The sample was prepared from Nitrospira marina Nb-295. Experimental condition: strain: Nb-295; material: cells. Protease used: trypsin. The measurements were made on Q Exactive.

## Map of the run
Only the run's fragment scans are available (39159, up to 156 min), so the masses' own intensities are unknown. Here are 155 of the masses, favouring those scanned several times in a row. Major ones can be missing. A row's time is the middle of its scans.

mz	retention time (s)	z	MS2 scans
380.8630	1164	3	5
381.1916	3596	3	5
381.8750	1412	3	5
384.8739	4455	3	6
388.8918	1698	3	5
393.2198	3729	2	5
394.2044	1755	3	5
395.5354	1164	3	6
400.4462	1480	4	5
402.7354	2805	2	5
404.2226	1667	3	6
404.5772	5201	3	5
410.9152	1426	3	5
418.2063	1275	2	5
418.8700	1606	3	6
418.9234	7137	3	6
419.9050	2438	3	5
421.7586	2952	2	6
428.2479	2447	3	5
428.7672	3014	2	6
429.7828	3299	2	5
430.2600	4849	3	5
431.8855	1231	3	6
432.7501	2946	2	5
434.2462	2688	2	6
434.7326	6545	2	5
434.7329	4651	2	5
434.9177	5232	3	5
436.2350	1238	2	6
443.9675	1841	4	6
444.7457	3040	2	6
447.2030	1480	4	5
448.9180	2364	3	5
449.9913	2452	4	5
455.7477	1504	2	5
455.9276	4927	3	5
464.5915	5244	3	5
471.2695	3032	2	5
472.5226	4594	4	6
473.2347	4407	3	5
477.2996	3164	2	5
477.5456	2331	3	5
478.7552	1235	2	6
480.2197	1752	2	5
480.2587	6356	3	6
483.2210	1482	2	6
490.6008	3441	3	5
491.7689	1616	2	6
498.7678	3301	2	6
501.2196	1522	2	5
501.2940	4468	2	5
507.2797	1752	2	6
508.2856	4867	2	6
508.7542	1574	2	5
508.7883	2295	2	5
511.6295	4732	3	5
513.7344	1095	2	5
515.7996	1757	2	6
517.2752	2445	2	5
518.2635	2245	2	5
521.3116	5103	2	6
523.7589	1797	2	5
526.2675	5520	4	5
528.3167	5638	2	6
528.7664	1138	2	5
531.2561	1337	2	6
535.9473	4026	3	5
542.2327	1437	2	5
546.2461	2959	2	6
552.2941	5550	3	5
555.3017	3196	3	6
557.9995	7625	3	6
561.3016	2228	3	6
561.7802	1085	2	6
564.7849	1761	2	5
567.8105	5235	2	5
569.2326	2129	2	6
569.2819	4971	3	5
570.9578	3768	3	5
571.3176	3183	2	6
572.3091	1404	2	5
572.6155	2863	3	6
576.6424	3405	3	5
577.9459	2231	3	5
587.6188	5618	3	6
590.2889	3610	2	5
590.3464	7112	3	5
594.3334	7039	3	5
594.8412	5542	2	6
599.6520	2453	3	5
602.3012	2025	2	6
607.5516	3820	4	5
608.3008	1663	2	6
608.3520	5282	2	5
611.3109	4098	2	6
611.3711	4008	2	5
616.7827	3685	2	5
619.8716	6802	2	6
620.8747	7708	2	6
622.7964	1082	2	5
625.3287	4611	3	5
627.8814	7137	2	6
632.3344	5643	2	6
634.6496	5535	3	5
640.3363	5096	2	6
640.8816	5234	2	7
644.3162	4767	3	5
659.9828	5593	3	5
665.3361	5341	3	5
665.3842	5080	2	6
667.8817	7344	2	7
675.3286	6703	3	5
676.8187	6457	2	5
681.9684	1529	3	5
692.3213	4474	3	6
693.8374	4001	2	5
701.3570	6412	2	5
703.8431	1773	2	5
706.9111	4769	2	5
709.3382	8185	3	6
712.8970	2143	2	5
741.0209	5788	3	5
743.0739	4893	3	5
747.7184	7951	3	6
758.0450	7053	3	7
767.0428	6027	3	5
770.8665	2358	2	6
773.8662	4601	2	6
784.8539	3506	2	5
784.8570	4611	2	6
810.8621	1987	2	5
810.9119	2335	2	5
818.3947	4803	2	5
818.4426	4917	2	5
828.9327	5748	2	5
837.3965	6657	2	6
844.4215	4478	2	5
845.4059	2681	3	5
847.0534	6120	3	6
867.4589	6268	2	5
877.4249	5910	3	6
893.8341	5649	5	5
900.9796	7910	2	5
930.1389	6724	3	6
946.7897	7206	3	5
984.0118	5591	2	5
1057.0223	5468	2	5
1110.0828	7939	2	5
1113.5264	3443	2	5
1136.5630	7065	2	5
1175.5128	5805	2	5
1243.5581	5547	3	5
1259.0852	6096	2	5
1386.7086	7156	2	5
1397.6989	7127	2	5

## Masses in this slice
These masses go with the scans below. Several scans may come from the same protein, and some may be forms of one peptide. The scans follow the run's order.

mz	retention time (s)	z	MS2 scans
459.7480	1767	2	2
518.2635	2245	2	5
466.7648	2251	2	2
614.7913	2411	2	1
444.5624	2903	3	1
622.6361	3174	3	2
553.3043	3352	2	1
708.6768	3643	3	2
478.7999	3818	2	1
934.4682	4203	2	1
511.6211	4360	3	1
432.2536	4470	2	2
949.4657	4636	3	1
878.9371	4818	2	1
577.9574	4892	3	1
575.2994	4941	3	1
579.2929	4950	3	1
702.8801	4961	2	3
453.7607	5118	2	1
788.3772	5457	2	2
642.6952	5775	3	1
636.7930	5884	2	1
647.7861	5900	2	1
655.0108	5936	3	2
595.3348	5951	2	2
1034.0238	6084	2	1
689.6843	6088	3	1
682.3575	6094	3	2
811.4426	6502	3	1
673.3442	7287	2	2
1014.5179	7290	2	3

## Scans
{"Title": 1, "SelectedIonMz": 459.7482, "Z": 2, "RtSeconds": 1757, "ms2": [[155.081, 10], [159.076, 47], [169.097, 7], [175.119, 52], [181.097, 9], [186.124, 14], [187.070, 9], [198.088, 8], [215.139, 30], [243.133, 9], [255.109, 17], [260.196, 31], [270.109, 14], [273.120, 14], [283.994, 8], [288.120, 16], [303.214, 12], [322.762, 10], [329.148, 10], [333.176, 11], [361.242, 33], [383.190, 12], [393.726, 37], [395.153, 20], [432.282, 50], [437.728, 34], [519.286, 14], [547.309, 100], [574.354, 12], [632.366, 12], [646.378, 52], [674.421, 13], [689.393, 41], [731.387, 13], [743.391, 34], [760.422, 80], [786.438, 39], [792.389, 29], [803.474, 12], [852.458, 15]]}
Annotation:
mz,ion
260.196,y2
361.242,y3
432.282,y4
547.309,y5
646.378,y6
760.422,y7
159.076,b2
273.120,b3
743.391,y7-17
255.109,b3-18
187.070,internal DA
215.139,internal TL
270.109,internal DAT-18
288.120,internal DAT
329.148,internal NVD
Peptide call: GTNVDATLK [95%]
Source protein: UDP-N-acetylmuramoylalanine--D-glutamate ligase (murD, A0A0K2G7V7, Nitrospira moscoviensis)

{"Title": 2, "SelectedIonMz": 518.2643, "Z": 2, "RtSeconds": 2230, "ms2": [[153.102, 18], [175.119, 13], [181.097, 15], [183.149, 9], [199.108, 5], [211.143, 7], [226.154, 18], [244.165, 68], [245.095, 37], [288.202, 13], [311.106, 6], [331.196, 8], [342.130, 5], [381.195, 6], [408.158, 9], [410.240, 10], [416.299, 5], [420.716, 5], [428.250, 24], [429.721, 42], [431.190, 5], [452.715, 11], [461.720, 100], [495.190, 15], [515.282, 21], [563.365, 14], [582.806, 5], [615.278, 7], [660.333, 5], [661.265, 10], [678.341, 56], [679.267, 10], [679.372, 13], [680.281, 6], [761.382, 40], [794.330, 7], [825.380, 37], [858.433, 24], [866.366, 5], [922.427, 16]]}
Annotation:
mz,ion
244.165,y2
331.196,y3
428.250,y4
515.282,y5
678.341,y6
825.380,y7
922.427,y8
461.720,y8^2
211.143,b2
226.154,y2-18
410.240,y4-18
660.333,y6-18
761.382,y7-64
858.433,y8-64
429.721,y8-64^2
452.715,y8-18^2
183.149,a2
245.095,internal PM[Oxidation]
311.106,internal M[Oxidation]Y
408.158,internal PM[Oxidation]Y
495.190,internal PM[Oxidation]YS
Peptide call: IPM[Oxidation]YSPSPK [99%]
Source protein: Glutamine synthetase (glnA, A0A0K2G9R8, Nitrospira moscoviensis)

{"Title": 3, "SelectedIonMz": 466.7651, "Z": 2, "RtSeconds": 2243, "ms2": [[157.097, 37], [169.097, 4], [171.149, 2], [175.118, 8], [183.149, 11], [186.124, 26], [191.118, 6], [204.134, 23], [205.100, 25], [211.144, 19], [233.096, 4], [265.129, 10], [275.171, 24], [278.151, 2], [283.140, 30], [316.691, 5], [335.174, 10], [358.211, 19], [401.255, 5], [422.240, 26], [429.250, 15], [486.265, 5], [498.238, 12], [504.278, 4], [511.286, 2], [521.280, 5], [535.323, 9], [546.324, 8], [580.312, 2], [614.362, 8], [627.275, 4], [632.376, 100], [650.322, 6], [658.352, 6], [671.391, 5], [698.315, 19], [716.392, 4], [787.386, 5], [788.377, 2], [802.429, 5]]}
Annotation:
mz,ion
204.134,y2
275.171,y3
422.240,y4
535.323,y5
632.376,y6
316.691,y6^2
511.286,b5
658.352,b6
186.124,y2-18
283.140,b3-18
183.149,internal PL-28
211.144,internal PL
358.211,internal PLF
429.250,internal PLFA
Peptide call: DGKPLFAGK [99%]
Source protein: Glutamine synthetase (glnA, A0A0K2G9R8, Nitrospira moscoviensis)

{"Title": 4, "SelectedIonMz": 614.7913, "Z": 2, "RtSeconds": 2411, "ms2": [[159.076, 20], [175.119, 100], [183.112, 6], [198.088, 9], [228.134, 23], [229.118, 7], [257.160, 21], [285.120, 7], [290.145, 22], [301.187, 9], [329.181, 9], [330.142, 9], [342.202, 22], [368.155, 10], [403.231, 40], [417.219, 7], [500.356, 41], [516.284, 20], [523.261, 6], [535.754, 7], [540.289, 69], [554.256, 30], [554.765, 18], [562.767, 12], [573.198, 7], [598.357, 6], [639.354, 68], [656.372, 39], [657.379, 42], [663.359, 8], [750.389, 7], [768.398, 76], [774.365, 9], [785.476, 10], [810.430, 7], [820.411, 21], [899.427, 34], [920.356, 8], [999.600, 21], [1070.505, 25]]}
Annotation:
mz,ion
175.119,y1
290.145,y2
403.231,y3
540.289,y4
639.354,y5
768.398,y6
899.427,y7
1070.505,y9
535.754,y9^2
159.076,b2
330.142,b4
523.261,y4-17
750.389,y6-18
198.088,b3-18
573.198,b6-17
229.118,internal EV
Peptide call: GTGNMEVHLDR [99%]
Source protein: Transcription termination factor Rho (rho, A0A0K2G8R5, Nitrospira moscoviensis)

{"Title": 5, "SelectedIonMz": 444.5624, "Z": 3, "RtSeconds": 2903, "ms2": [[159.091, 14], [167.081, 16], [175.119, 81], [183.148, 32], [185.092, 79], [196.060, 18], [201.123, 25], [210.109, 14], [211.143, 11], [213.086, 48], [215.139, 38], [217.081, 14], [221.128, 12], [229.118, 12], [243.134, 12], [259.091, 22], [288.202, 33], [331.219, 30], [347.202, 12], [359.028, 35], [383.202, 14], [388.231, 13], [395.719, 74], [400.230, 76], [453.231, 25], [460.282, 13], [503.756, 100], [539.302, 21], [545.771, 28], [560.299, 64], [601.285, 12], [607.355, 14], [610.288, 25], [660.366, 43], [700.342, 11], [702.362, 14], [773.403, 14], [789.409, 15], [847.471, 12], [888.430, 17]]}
Annotation: no ion series assigned
Peptide call: no peptide assigned

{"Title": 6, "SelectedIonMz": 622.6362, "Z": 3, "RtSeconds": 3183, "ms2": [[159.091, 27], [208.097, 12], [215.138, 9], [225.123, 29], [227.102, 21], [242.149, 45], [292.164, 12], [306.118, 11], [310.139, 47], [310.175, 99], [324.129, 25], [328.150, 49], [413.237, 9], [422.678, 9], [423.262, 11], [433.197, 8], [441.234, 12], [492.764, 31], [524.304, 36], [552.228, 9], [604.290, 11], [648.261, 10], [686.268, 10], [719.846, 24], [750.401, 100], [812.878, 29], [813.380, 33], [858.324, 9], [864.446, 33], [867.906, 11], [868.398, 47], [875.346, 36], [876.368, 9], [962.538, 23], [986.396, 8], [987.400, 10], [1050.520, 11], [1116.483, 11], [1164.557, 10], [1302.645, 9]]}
Annotation: no ion series assigned
Peptide call: none found

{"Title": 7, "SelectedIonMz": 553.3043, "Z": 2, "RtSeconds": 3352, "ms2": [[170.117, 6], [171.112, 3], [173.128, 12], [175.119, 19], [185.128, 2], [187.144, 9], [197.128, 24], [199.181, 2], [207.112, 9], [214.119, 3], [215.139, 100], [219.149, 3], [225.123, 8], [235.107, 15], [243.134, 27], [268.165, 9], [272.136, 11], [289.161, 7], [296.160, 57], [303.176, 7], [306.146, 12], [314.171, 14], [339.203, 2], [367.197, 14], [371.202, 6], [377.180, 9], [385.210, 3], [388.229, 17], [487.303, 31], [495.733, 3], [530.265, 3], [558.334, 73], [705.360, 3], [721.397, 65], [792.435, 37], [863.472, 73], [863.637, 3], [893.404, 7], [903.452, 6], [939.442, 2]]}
Annotation:
mz,ion
175.119,y1
289.161,y2
388.229,y3
487.303,y4
558.334,y5
721.397,y6
792.435,y7
863.472,y8
243.134,b2
314.171,b3
385.210,b4
272.136,y2-17
371.202,y3-17
225.123,b2-18
296.160,b3-18
367.197,b4-18
530.265,b5-18
215.139,a2
171.112,internal AV
185.128,internal IA
207.112,internal AY-28
214.119,internal VN
235.107,internal AY
306.146,internal AAY
377.180,internal AAYA
Peptide call: EIAAYAVVNR [99%]
Source protein: tRNA(U54)-2-thioribothymidine synthetase (NSPZN2_30112, A0ABM8RFB1, Nitrospira defluvii)

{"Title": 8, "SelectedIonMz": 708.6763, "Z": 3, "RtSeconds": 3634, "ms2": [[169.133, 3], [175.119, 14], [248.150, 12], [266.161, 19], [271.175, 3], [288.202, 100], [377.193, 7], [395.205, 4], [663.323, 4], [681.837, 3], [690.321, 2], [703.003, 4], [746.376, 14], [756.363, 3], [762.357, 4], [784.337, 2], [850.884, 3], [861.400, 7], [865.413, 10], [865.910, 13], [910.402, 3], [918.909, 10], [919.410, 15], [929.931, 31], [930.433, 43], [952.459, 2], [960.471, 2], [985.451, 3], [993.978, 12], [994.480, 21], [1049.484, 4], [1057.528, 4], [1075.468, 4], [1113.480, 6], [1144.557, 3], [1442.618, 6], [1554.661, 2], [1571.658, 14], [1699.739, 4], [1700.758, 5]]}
Annotation:
mz,ion
175.119,y1
288.202,y2
681.837,y12^2
865.413,y15^2
929.931,y16^2
993.978,y17^2
266.161,b2
395.205,b3
762.357,b6
861.400,b15^2
918.909,b16^2
271.175,y2-17
248.150,b2-18
377.193,b3-18
910.402,b16-17^2
703.003,prec-17^3
865.910,y15^2 13C
919.410,b16^2 13C
930.433,y16^2 13C
994.480,y17^2 13C
Peptide call: HKEGYFPVAPTDTQQDIR, carrying a sodium ion in place of a proton (+21.982 Da) at an undetermined site [40%]
Source protein: Glutamine synthetase (glnA, A0A0K2G9R8, Nitrospira moscoviensis), if the peptide is right

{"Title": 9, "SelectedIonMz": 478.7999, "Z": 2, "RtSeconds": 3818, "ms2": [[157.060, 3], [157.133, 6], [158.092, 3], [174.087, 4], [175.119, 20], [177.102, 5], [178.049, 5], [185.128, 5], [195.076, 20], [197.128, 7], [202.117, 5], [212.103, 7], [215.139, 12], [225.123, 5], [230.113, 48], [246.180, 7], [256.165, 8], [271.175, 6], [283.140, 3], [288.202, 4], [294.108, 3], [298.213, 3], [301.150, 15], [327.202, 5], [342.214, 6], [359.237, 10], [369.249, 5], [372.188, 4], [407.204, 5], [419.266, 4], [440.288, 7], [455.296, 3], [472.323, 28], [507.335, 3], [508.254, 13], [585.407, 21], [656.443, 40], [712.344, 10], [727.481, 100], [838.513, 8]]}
Annotation:
mz,ion
175.119,y1
288.202,y2
359.237,y3
472.323,y4
585.407,y5
656.443,y6
727.481,y7
230.113,b2
301.150,b3
372.188,b4
158.092,y1-17
271.175,y2-17
342.214,y3-17
455.296,y4-17
838.513,y8-17
212.103,b2-18
283.140,b3-18
202.117,a2
157.133,internal AI-28
185.128,internal AI
256.165,internal AAI
298.213,internal AIL
369.249,internal AAIL
Peptide call: TQAAILAIR [99%]
Source protein: Transcriptional regulatory protein LiaR (liaR, A0A0K2G7I0, Nitrospira moscoviensis)

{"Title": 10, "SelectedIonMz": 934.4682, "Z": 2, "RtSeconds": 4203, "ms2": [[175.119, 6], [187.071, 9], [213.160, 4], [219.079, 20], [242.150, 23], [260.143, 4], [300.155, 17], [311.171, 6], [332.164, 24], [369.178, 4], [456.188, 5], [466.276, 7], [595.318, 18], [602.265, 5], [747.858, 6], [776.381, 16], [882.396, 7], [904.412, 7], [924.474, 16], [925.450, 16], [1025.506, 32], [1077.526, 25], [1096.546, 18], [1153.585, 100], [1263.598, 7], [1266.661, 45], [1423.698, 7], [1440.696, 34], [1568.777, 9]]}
Annotation:
mz,ion
466.276,y3
595.318,y4
924.474,y7
1025.506,y8
1096.546,y9
1153.585,y10
1266.661,y11
1440.696,y12
1568.777,y13
187.071,b2
300.155,b3
602.265,b5
1423.698,y12-17
776.381,y13-17^2
925.450,prec-18^2
242.150,internal IQ
Peptide call: GEIQC[Propionamide]IGATTLDEYRK [90%]
Source protein: Negative regulator of genetic competence ClpC/MecB (clpC, A0A0K2GD33, Nitrospira moscoviensis)

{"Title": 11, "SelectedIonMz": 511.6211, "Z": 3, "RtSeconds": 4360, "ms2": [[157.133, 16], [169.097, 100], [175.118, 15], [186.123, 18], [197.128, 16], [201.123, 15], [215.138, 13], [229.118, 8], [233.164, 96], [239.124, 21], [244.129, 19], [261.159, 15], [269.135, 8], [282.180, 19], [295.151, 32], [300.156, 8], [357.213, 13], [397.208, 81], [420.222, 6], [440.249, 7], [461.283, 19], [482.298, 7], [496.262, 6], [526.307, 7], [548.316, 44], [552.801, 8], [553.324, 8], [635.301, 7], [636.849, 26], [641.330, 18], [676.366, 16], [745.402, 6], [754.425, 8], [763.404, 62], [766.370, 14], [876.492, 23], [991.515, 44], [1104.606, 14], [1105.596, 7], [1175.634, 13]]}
Annotation:
mz,ion
461.283,y4
548.316,y5
676.366,y6
763.404,y7
876.492,y8
991.515,y9
496.262,y9^2
1104.606,y10
552.801,y10^2
1175.634,y11
636.849,y12^2
261.159,b2
745.402,y7-18
233.164,a2
169.097,internal PA
201.123,internal IS
229.118,internal ID
282.180,internal PAI
300.156,internal AID
397.208,internal PAID
Peptide call: IFPAIDISQSGTRK [50%]; alternatively LFPAIDISQSGTRK [50%]
These differ only by I and L, which have the same mass.
Source protein: Transcription termination factor Rho (rho, A0A0K2G8R5, Nitrospira moscoviensis)

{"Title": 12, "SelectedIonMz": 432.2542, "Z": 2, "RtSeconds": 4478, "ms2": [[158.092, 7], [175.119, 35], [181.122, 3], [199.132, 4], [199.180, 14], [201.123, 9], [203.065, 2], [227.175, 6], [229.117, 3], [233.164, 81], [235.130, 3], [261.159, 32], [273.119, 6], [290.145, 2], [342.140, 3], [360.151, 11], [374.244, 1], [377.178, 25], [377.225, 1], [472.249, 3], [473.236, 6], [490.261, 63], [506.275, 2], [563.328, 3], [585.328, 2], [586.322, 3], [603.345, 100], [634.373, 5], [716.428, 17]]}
Annotation:
mz,ion
175.119,y1
290.145,y2
377.178,y3
490.261,y4
603.345,y5
716.428,y6
261.159,b2
374.244,b3
158.092,y1-17
273.119,y2-17
360.151,y3-17
472.249,y4-18
473.236,y4-17
586.322,y5-17
233.164,a2
199.180,internal LI-28
201.123,internal LS
203.065,internal SD
227.175,internal LI
Peptide call: FLILSDR [99%]
Source protein: Glutamate synthase subunit GltB (gltB, A0ABM8RF61, Nitrospira defluvii)

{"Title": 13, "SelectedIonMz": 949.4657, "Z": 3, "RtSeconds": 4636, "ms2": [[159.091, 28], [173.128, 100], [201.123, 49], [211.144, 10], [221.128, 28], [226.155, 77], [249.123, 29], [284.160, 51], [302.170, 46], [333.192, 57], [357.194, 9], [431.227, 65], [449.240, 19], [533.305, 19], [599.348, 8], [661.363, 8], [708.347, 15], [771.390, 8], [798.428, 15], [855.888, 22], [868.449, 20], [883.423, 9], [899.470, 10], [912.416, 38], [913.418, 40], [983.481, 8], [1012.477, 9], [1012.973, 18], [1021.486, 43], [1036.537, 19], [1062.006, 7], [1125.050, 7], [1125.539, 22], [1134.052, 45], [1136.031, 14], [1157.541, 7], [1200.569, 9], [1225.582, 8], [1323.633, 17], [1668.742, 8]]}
Annotation: no ion series assigned
Peptide call: no reliable match

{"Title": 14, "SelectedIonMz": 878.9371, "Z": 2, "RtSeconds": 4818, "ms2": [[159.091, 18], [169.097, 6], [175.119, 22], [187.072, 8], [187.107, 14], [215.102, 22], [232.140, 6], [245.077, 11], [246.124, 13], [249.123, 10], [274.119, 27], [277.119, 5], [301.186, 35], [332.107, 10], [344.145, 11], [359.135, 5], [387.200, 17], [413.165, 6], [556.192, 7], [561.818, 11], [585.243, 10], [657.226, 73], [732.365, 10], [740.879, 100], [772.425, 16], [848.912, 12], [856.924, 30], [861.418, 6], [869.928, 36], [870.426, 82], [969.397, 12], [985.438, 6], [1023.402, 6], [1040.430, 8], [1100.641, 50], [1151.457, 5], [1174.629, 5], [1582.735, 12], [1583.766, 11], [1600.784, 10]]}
Annotation:
mz,ion
175.119,y1
232.140,y2
772.425,y7
1100.641,y10
740.879,y13^2
277.119,b2
657.226,b5
985.438,b8
1582.735,b14
732.365,y13-17^2
249.123,a2
869.928,prec-18^2
870.426,prec-17^2
159.091,W immonium
Peptide call: FEWGDLSKPTTLQGR plus a sodium ion in place of a proton (+21.982 Da), site not determined [40%]
Source protein: Uncharacterized protein (NSPZN2_11494, A0ABN7KWG7, Nitrospira defluvii), if the peptide is right

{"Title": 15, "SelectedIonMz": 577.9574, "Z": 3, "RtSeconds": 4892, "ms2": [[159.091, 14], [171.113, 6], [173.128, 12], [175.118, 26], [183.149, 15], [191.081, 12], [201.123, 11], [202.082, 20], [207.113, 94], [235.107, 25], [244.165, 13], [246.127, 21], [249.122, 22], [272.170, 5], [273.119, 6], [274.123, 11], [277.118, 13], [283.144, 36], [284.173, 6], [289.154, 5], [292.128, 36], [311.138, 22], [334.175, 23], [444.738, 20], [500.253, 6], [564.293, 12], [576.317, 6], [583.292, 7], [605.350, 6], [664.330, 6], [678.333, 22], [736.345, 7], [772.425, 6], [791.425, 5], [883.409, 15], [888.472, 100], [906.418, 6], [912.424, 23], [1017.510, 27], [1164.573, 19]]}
Annotation:
mz,ion
175.118,y1
564.293,y4
678.333,y5
791.425,y6
888.472,y7
444.738,y7^2
1017.510,y8
1164.573,y9
664.330,y10^2
235.107,b2
292.128,b3
500.253,y8-18^2
207.113,a2
171.113,internal GL
249.122,internal FE-28
277.118,internal FE
283.144,internal YF-28
311.138,internal YF
334.175,internal YGL
Peptide call: AYGLYFEPLNC[Carbamidomethyl]SK[Methyl]R [85%]
Source protein: Peroxiredoxin (bcp2, A0A0K2GIB3, Nitrospira moscoviensis)

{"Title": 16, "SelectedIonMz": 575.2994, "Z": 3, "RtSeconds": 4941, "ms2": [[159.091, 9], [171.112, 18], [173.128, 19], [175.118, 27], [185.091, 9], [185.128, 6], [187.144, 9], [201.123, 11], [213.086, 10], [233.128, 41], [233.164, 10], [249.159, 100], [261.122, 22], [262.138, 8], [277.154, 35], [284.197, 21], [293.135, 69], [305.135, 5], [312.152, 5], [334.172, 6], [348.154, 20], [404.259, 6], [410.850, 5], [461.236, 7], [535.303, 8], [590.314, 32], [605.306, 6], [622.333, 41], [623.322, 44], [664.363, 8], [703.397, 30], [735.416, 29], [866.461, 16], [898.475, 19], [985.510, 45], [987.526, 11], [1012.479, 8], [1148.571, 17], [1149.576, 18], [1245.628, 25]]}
Annotation:
mz,ion
175.118,y1
404.259,y3
535.303,y4
622.333,y5
735.416,y6
898.475,y7
985.510,y8
1148.571,y9
1245.628,y10
623.322,y10^2
277.154,b2
605.306,y5-17
461.236,b4-18
249.159,a2
173.128,internal LS-28
201.123,internal LS
233.128,internal PY-28
261.122,internal PY
348.154,internal PYS
1149.576,y9 13C
Peptide call: YLTTPYSYLSMTKR [99%]
Source protein: Chlorite dismutase (cld2, A0A0K2GDB5, Nitrospira moscoviensis)

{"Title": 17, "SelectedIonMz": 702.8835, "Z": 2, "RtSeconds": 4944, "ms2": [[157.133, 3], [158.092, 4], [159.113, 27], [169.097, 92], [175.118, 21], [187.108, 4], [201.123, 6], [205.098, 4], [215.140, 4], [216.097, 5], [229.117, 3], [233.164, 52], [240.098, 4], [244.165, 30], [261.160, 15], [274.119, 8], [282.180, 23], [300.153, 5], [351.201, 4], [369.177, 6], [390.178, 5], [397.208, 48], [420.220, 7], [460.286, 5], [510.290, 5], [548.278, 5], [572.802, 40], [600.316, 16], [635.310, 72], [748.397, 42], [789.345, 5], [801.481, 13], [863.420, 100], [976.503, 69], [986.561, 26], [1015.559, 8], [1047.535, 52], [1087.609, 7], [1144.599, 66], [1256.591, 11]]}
Annotation:
mz,ion
175.118,y1
420.220,y4
548.278,y5
635.310,y6
748.397,y7
863.420,y8
976.503,y9
1047.535,y10
1144.599,y11
572.802,y11^2
261.160,b2
158.092,y1-17
233.164,a2
169.097,internal PA
201.123,internal IS
216.097,internal SQ
229.117,internal ID
282.180,internal PAI
300.153,internal AID
397.208,internal PAID
510.290,internal PAIDI
Peptide call: IFPAIDISQSGTR [45%]; alternatively LFPAIDISQSGTR [45%]
These differ only by I and L, which have the same mass.
Source protein: Transcription termination factor Rho (rho, A0A0K2G8R5, Nitrospira moscoviensis)

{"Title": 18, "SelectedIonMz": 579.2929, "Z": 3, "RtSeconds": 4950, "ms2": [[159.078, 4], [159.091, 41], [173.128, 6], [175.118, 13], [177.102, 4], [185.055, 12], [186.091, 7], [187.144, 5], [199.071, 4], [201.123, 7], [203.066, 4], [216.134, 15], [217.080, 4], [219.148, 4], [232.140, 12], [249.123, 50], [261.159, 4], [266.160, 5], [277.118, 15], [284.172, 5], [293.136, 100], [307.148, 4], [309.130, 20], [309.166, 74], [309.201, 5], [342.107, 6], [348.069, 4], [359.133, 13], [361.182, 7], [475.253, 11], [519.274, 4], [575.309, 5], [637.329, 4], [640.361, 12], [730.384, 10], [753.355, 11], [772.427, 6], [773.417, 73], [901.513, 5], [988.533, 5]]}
Annotation:
mz,ion
175.118,y1
232.140,y2
361.182,y3
575.309,y5
773.417,y7
901.513,y8
988.533,y9
637.329,y12^2
730.384,y13^2
277.118,b2
249.123,a2
359.133,internal WGD
159.091,W immonium
Peptide call: FEWGDLSKPTTLQ[Deamidated]GR [99%]
Source protein: Uncharacterized protein (NSPZN2_11494, A0ABN7KWG7, Nitrospira defluvii)

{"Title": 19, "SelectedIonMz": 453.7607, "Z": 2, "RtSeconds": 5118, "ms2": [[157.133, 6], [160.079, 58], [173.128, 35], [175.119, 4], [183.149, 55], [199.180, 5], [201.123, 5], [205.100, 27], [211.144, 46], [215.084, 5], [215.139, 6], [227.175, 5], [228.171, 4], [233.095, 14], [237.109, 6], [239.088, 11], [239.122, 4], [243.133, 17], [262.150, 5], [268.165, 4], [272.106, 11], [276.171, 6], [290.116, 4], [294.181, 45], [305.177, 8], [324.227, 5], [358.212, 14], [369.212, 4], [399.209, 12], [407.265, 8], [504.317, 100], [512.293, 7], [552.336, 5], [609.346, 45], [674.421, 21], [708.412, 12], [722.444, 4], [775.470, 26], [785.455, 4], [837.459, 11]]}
Annotation:
mz,ion
294.181,y2
407.265,y3
504.317,y4
674.421,y6
775.470,y7
233.095,b2
290.116,b3
276.171,y2-18
215.084,b2-18
272.106,b3-18
205.100,a2
268.165,internal GIP
324.227,internal IPL
358.212,internal PLF
369.212,internal TGIP
Peptide call: MTGIPLFK [99%]
Source protein: Negative regulator of genetic competence ClpC/MecB (clpC, A0A0K2GD33, Nitrospira moscoviensis)

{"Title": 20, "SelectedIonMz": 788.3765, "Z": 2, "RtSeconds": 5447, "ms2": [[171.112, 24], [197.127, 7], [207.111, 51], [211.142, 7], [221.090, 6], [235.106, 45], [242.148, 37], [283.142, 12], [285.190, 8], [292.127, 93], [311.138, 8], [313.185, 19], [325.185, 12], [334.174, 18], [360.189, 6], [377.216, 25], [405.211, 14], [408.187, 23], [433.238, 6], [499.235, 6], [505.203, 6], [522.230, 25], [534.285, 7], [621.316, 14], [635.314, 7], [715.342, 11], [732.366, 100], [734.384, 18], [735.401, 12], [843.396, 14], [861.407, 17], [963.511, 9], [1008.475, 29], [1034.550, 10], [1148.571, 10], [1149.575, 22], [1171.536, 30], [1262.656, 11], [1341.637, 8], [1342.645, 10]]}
Against scan 15, the neutral mass is about 156.11 Da lighter. The peaks in common include scan 15's b2 and b3. Moved by the same mass: scan 15's y4 to 408.187 (y3 here), y5 to 522.230 (y4 here), y6 to 635.314 (y5 here), y7 to 732.366 (y6 here), y8 to 861.407 (y7 here).
Annotation:
mz,ion
408.187,y3
522.230,y4
635.314,y5
732.366,y6
861.407,y7
1008.475,y8
1171.536,y9
1341.637,y11
235.106,b2
292.127,b3
405.211,b4
715.342,b6
505.203,y4-17
843.396,y7-18
207.111,a2
377.216,a4
171.112,internal GL
211.142,internal PL
221.090,internal YG
283.142,internal YF-28
311.138,internal YF
325.185,internal PLN
334.174,internal YGL
1342.645,y11 13C
Peptide call: AYGLYFEPLNC[Propionamide]SK [75%]
Source protein: Peroxiredoxin (bcp2, A0A0K2GIB3, Nitrospira moscoviensis), if the peptide is right

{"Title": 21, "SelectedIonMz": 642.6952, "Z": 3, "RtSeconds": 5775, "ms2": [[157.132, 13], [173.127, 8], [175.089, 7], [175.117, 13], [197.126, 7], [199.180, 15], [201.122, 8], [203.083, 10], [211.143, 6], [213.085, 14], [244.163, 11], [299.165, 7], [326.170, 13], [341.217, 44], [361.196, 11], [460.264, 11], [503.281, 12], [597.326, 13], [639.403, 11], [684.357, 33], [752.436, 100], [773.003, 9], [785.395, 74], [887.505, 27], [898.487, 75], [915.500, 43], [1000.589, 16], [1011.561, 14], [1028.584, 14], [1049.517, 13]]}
Annotation:
mz,ion
175.117,y1
361.196,y2
460.264,y3
597.326,y4
299.165,y4^2
684.357,y5
785.395,y6
898.487,y7
1011.561,y8
752.436,b7
915.500,b8
1028.584,b9
887.505,a8
1000.589,a9
173.127,internal SL-28
201.122,internal SL
211.143,internal PI
Peptide call: RPIASLNYLLTSHVWR [99%]
Source protein: Probable phosphoketolase (NSPZN2_30244, A0ABN7LLK0, Nitrospira defluvii)

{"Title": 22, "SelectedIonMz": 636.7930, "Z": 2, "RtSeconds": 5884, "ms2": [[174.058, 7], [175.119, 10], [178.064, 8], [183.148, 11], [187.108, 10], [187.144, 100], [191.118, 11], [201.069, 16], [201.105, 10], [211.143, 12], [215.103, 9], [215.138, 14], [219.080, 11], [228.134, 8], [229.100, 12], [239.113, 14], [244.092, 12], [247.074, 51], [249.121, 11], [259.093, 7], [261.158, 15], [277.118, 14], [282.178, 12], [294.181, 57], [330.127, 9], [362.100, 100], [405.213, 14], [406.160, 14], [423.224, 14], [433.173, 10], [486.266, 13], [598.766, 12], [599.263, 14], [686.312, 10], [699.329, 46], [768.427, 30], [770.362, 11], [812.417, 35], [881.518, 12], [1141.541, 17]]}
Annotation:
mz,ion
294.181,y2
423.224,y3
699.329,y5
812.417,y6
1141.541,y9
247.074,b2
362.100,b3
405.213,y3-18
219.080,a2
187.108,internal DV-28
215.103,internal DV
249.121,internal FE-28
259.093,internal EE
261.158,internal IF
277.118,internal FE
330.127,internal DDV
406.160,internal FEE
Peptide call: MDDVIFEEFK [99%]
Source protein: Transcription termination factor Rho (rho, A0A0K2G8R5, Nitrospira moscoviensis)

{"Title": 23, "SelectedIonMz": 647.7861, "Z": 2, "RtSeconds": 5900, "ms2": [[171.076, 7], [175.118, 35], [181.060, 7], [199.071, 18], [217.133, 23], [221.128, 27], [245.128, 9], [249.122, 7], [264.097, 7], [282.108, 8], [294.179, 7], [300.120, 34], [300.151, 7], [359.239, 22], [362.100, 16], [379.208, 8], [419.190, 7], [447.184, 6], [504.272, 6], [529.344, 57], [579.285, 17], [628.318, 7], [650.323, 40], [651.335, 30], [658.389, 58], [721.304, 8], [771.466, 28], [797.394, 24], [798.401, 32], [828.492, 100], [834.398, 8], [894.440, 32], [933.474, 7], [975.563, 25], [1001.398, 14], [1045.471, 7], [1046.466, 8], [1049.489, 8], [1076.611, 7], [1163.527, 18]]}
Annotation:
mz,ion
294.179,y2
721.304,y5
834.398,y6
933.474,y7
1163.527,y9
362.100,b3
1001.398,b8
Peptide call: MDDVIFEEFK + a sodium ion in place of a proton (+21.982 Da) (site open) [40%]
Source protein: Transcription termination factor Rho (rho, A0A0K2G8R5, Nitrospira moscoviensis), if the peptide is right

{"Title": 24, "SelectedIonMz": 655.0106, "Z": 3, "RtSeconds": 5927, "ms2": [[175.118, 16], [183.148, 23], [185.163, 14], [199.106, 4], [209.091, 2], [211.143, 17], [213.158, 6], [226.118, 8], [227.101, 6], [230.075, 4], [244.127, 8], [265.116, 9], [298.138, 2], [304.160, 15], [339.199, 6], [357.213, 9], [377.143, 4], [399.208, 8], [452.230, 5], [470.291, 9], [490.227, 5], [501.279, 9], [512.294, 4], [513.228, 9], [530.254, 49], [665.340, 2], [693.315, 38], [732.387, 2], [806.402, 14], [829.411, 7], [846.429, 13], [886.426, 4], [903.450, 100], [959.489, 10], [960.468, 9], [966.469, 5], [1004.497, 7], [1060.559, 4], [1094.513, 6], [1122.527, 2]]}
Annotation:
mz,ion
175.118,y1
304.160,y2
530.254,y4
693.315,y5
806.402,y6
903.450,y7
452.230,y7^2
1004.497,y8
244.127,b2
357.213,b3
470.291,b4
732.387,b6
846.429,b7
1060.559,b9
513.228,y4-17
886.426,y7-17
226.118,b2-18
227.101,b2-17
339.199,b3-18
183.148,internal PL-28
199.106,internal TP
211.143,internal PL
230.075,internal DN
377.143,internal FDN
490.227,internal LFDN
Peptide call: DKILFDNLTPLYPEER [99%]
Source protein: Transcription termination factor Rho (rho, A0A0K2G8R5, Nitrospira moscoviensis)

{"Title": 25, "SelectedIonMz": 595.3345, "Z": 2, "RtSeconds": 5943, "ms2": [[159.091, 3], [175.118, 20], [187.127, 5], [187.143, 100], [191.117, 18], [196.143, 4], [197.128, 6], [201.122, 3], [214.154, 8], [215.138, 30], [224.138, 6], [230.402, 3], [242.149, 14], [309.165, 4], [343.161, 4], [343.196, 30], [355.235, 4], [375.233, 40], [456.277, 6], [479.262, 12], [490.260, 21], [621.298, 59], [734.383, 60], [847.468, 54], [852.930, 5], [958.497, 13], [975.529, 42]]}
Annotation:
mz,ion
175.118,y1
375.233,y3
490.260,y4
621.298,y5
734.383,y6
847.468,y7
975.529,y8
215.138,b2
343.196,b3
456.277,b4
958.497,y8-17
479.262,y8-18^2
197.128,b2-18
187.143,a2
201.122,internal SL
214.154,internal LQ-28
242.149,internal LQ
355.235,internal LQL
Peptide call: TLQLIMDSLR [99%]
Source protein: Glycogen operon protein GlgX-like protein (glgX, A0A0K2GH55, Nitrospira moscoviensis)

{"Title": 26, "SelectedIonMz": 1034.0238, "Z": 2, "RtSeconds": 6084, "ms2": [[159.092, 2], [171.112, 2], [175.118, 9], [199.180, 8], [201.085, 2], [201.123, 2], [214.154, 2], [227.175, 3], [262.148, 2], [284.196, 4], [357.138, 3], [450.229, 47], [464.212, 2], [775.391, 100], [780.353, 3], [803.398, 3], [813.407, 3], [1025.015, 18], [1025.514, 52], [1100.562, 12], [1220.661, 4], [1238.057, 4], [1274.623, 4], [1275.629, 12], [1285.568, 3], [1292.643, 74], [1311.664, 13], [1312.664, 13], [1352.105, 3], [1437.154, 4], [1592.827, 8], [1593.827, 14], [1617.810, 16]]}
Annotation: no ion series assigned
Peptide call: unidentified

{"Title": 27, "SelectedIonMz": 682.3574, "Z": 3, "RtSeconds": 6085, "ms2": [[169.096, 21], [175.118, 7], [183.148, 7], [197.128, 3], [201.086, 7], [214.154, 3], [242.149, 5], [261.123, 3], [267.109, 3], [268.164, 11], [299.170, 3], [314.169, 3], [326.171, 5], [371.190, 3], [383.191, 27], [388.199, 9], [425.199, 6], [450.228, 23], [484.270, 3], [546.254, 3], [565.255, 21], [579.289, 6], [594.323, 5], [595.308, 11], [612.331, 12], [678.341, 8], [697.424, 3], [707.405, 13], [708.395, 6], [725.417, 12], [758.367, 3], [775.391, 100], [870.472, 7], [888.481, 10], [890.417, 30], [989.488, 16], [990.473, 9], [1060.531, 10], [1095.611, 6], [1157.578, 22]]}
Annotation:
mz,ion
175.118,y1
450.228,y4
565.255,y5
678.341,y6
775.391,y7
388.199,y7^2
890.417,y8
989.488,y9
1060.531,y10
1157.578,y11
579.289,y11^2
242.149,b2
612.331,b6
725.417,b7
888.481,b8
758.367,y7-17
425.199,b4-17
594.323,b6-18
595.308,b6-17
707.405,b7-18
708.395,b7-17
870.472,b8-18
214.154,a2
697.424,a7
169.096,internal PA
201.086,internal AE
261.123,internal YP
268.164,internal PAV
314.169,internal LAE
326.171,internal DPL
371.190,internal AELG
383.191,internal PAVD
Peptide call: QLAELGIYPAVDPLDSTSR [99%]
Source protein: ATP synthase subunit beta (atpD, A0ABN7KQ02, Nitrospira defluvii)

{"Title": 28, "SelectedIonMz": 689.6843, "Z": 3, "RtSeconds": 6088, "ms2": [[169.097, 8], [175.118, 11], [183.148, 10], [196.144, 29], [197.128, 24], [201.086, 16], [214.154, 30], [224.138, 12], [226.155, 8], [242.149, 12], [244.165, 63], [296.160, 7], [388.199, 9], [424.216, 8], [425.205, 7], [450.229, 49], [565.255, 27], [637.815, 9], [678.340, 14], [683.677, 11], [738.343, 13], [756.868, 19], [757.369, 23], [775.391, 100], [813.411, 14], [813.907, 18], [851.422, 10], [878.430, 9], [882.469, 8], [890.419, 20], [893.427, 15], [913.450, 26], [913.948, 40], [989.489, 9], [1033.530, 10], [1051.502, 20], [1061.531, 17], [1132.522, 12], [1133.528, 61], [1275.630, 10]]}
Annotation: no ion series assigned
Peptide call: none found

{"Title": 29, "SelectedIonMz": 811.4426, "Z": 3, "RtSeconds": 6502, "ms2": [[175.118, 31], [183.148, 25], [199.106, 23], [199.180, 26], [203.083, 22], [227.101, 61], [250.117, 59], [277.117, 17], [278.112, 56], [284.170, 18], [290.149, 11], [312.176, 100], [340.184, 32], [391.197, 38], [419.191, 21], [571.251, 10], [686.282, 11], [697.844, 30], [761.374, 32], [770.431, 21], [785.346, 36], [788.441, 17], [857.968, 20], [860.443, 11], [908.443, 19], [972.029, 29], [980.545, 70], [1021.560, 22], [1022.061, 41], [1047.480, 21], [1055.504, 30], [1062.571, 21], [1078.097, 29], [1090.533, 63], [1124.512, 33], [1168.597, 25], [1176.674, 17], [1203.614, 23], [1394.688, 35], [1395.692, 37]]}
Annotation:
mz,ion
175.118,y1
980.545,y8
857.968,y15^2
972.029,y17^2
1021.560,y18^2
1078.097,y19^2
278.112,b2
391.197,b3
250.117,a2
1022.061,y18^2 13C
Peptide call: NYLVDLGKTEAILPIQEQIPR and a sodium ion in place of a proton (+21.982 Da), position not fixed by the fragments [40%]
Source protein: Transcription termination/antitermination protein NusA (nusA, A0A0K2GIS2, Nitrospira moscoviensis), if the peptide is right

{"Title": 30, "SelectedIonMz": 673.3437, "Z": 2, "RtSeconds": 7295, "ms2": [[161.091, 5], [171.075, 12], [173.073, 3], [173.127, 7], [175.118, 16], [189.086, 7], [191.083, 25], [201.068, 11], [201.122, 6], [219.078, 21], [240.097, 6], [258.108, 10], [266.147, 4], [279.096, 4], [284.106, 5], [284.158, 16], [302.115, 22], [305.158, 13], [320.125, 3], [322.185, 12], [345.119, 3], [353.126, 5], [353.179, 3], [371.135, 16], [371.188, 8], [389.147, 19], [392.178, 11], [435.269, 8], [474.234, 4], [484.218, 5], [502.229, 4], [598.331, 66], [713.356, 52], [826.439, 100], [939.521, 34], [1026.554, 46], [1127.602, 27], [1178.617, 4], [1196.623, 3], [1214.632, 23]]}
Annotation:
mz,ion
175.118,y1
322.185,y2
435.269,y3
598.331,y4
713.356,y5
826.439,y6
939.521,y7
1026.554,y8
1127.602,y9
1214.632,y10
219.078,b2
320.125,b3
305.158,y2-17
1196.623,y10-18
201.068,b2-18
302.115,b3-18
389.147,b4-18
502.229,b5-18
191.083,a2
161.091,internal ST-28
171.075,internal ST-18
173.127,internal SI-28
189.086,internal ST
201.122,internal SI
279.096,internal DY
392.178,internal IDY
Peptide call: MSTSIIDYIFR [99%]
Source protein: Vitamin B12-dependent ribonucleotide reductase (nrdJ, A0A0K2GCN6, Nitrospira moscoviensis)

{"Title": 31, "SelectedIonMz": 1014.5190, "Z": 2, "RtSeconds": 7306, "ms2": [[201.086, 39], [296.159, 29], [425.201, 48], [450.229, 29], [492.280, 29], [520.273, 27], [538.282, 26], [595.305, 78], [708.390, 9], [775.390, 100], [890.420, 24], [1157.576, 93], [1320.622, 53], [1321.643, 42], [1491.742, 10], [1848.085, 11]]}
Relative to scan 27, the neutral mass is about 17.03 Da lighter. Shared peaks include that scan's y4, y7, y8 and y11. Shifted by that mass: scan 27's b6 to 595.305, b7 to 708.390.
Annotation:
mz,ion
450.229,y4
775.390,y7
890.420,y8
1157.576,y11
296.159,b3
425.201,b4
538.282,b5
595.305,b6
708.390,b7
520.273,b5-18
201.086,internal AE
Peptide call: [Gln->pyro-Glu]-QLAELGIYPAVDPLDSTSR [99%]
Source protein: ATP synthase subunit beta (atpD, A0ABN7KQ02, Nitrospira defluvii)

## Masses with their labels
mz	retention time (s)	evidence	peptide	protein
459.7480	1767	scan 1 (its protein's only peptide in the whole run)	GTNVDATLK	murD (rests on one peptide)
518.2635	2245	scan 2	IPM[Oxidation]YSPSPK	glnA
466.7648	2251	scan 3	DGKPLFAGK	glnA
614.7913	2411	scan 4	GTGNMEVHLDR	rho
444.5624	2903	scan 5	unlabelled	-
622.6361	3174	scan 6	unlabelled	-
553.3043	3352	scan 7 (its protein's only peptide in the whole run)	EIAAYAVVNR	tRNA(U54)-2-thioribothymidine synthetase (A0ABM8RFB1) (rests on one peptide)
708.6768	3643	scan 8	HKEGYFPVAPTDTQQDIR plus a sodium ion in place of a proton (+21.982 Da), site not determined (only a guess)	glnA, if the peptide is right
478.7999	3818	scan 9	TQAAILAIR	liaR
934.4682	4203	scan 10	GEIQC[Propionamide]IGATTLDEYRK	clpC
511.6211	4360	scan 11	IFPAIDISQSGTRK (I or L uncertain)	rho
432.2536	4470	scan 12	FLILSDR	gltB
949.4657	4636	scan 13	unlabelled	-
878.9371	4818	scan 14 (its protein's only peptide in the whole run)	FEWGDLSKPTTLQGR, carrying a sodium ion in place of a proton (+21.982 Da) at an undetermined site (only a guess)	Uncharacterized protein (A0ABN7KWG7), if the peptide is right (rests on one peptide)
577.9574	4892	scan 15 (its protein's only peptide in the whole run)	AYGLYFEPLNC[Carbamidomethyl]SK[Methyl]R	bcp2 (rests on one peptide)
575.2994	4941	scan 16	YLTTPYSYLSMTKR	cld2
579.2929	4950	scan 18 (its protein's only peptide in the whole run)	FEWGDLSKPTTLQ[Deamidated]GR	Uncharacterized protein (A0ABN7KWG7) (rests on one peptide)
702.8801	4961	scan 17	IFPAIDISQSGTR (I or L uncertain)	rho
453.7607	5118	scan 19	MTGIPLFK	clpC
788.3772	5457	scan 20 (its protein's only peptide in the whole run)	AYGLYFEPLNC[Propionamide]SK (uncertain)	bcp2, if the peptide is right (rests on one peptide)
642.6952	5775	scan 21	RPIASLNYLLTSHVWR	Probable phosphoketolase (A0ABN7LLK0)
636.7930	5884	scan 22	MDDVIFEEFK	rho
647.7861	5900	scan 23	MDDVIFEEFK + a sodium ion in place of a proton (+21.982 Da) (site open) (only a guess)	rho, if the peptide is right
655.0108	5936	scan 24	DKILFDNLTPLYPEER	rho
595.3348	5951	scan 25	TLQLIMDSLR	glgX
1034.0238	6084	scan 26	unlabelled	-
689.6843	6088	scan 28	unlabelled	-
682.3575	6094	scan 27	QLAELGIYPAVDPLDSTSR	atpD
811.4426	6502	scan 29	NYLVDLGKTEAILPIQEQIPR with a sodium ion in place of a proton (+21.982 Da) (unlocalised) (only a guess)	nusA, if the peptide is right
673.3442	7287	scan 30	MSTSIIDYIFR	nrdJ
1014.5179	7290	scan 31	[Gln->pyro-Glu]-QLAELGIYPAVDPLDSTSR	atpD

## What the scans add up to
- Scans 2 and 3: 2 peptides of Glutamine synthetase (glnA, A0A0K2G9R8, Nitrospira moscoviensis). These scans cover residues 276-284 and 344-352 of its 469 residues. Scan 8 may belong here too.
- Scans 4, 11, 17, 22 and 24: 5 peptides of Transcription termination factor Rho (rho, A0A0K2G8R5, Nitrospira moscoviensis). These scans cover residues 137-152, 332-352 and 359-372 of its 423 residues. Scan 23 may belong here too.
- Scans 10 and 19: 2 peptides of Negative regulator of genetic competence ClpC/MecB (clpC, A0A0K2GD33, Nitrospira moscoviensis). These scans cover residues 304-319 and 480-487 of its 808 residues.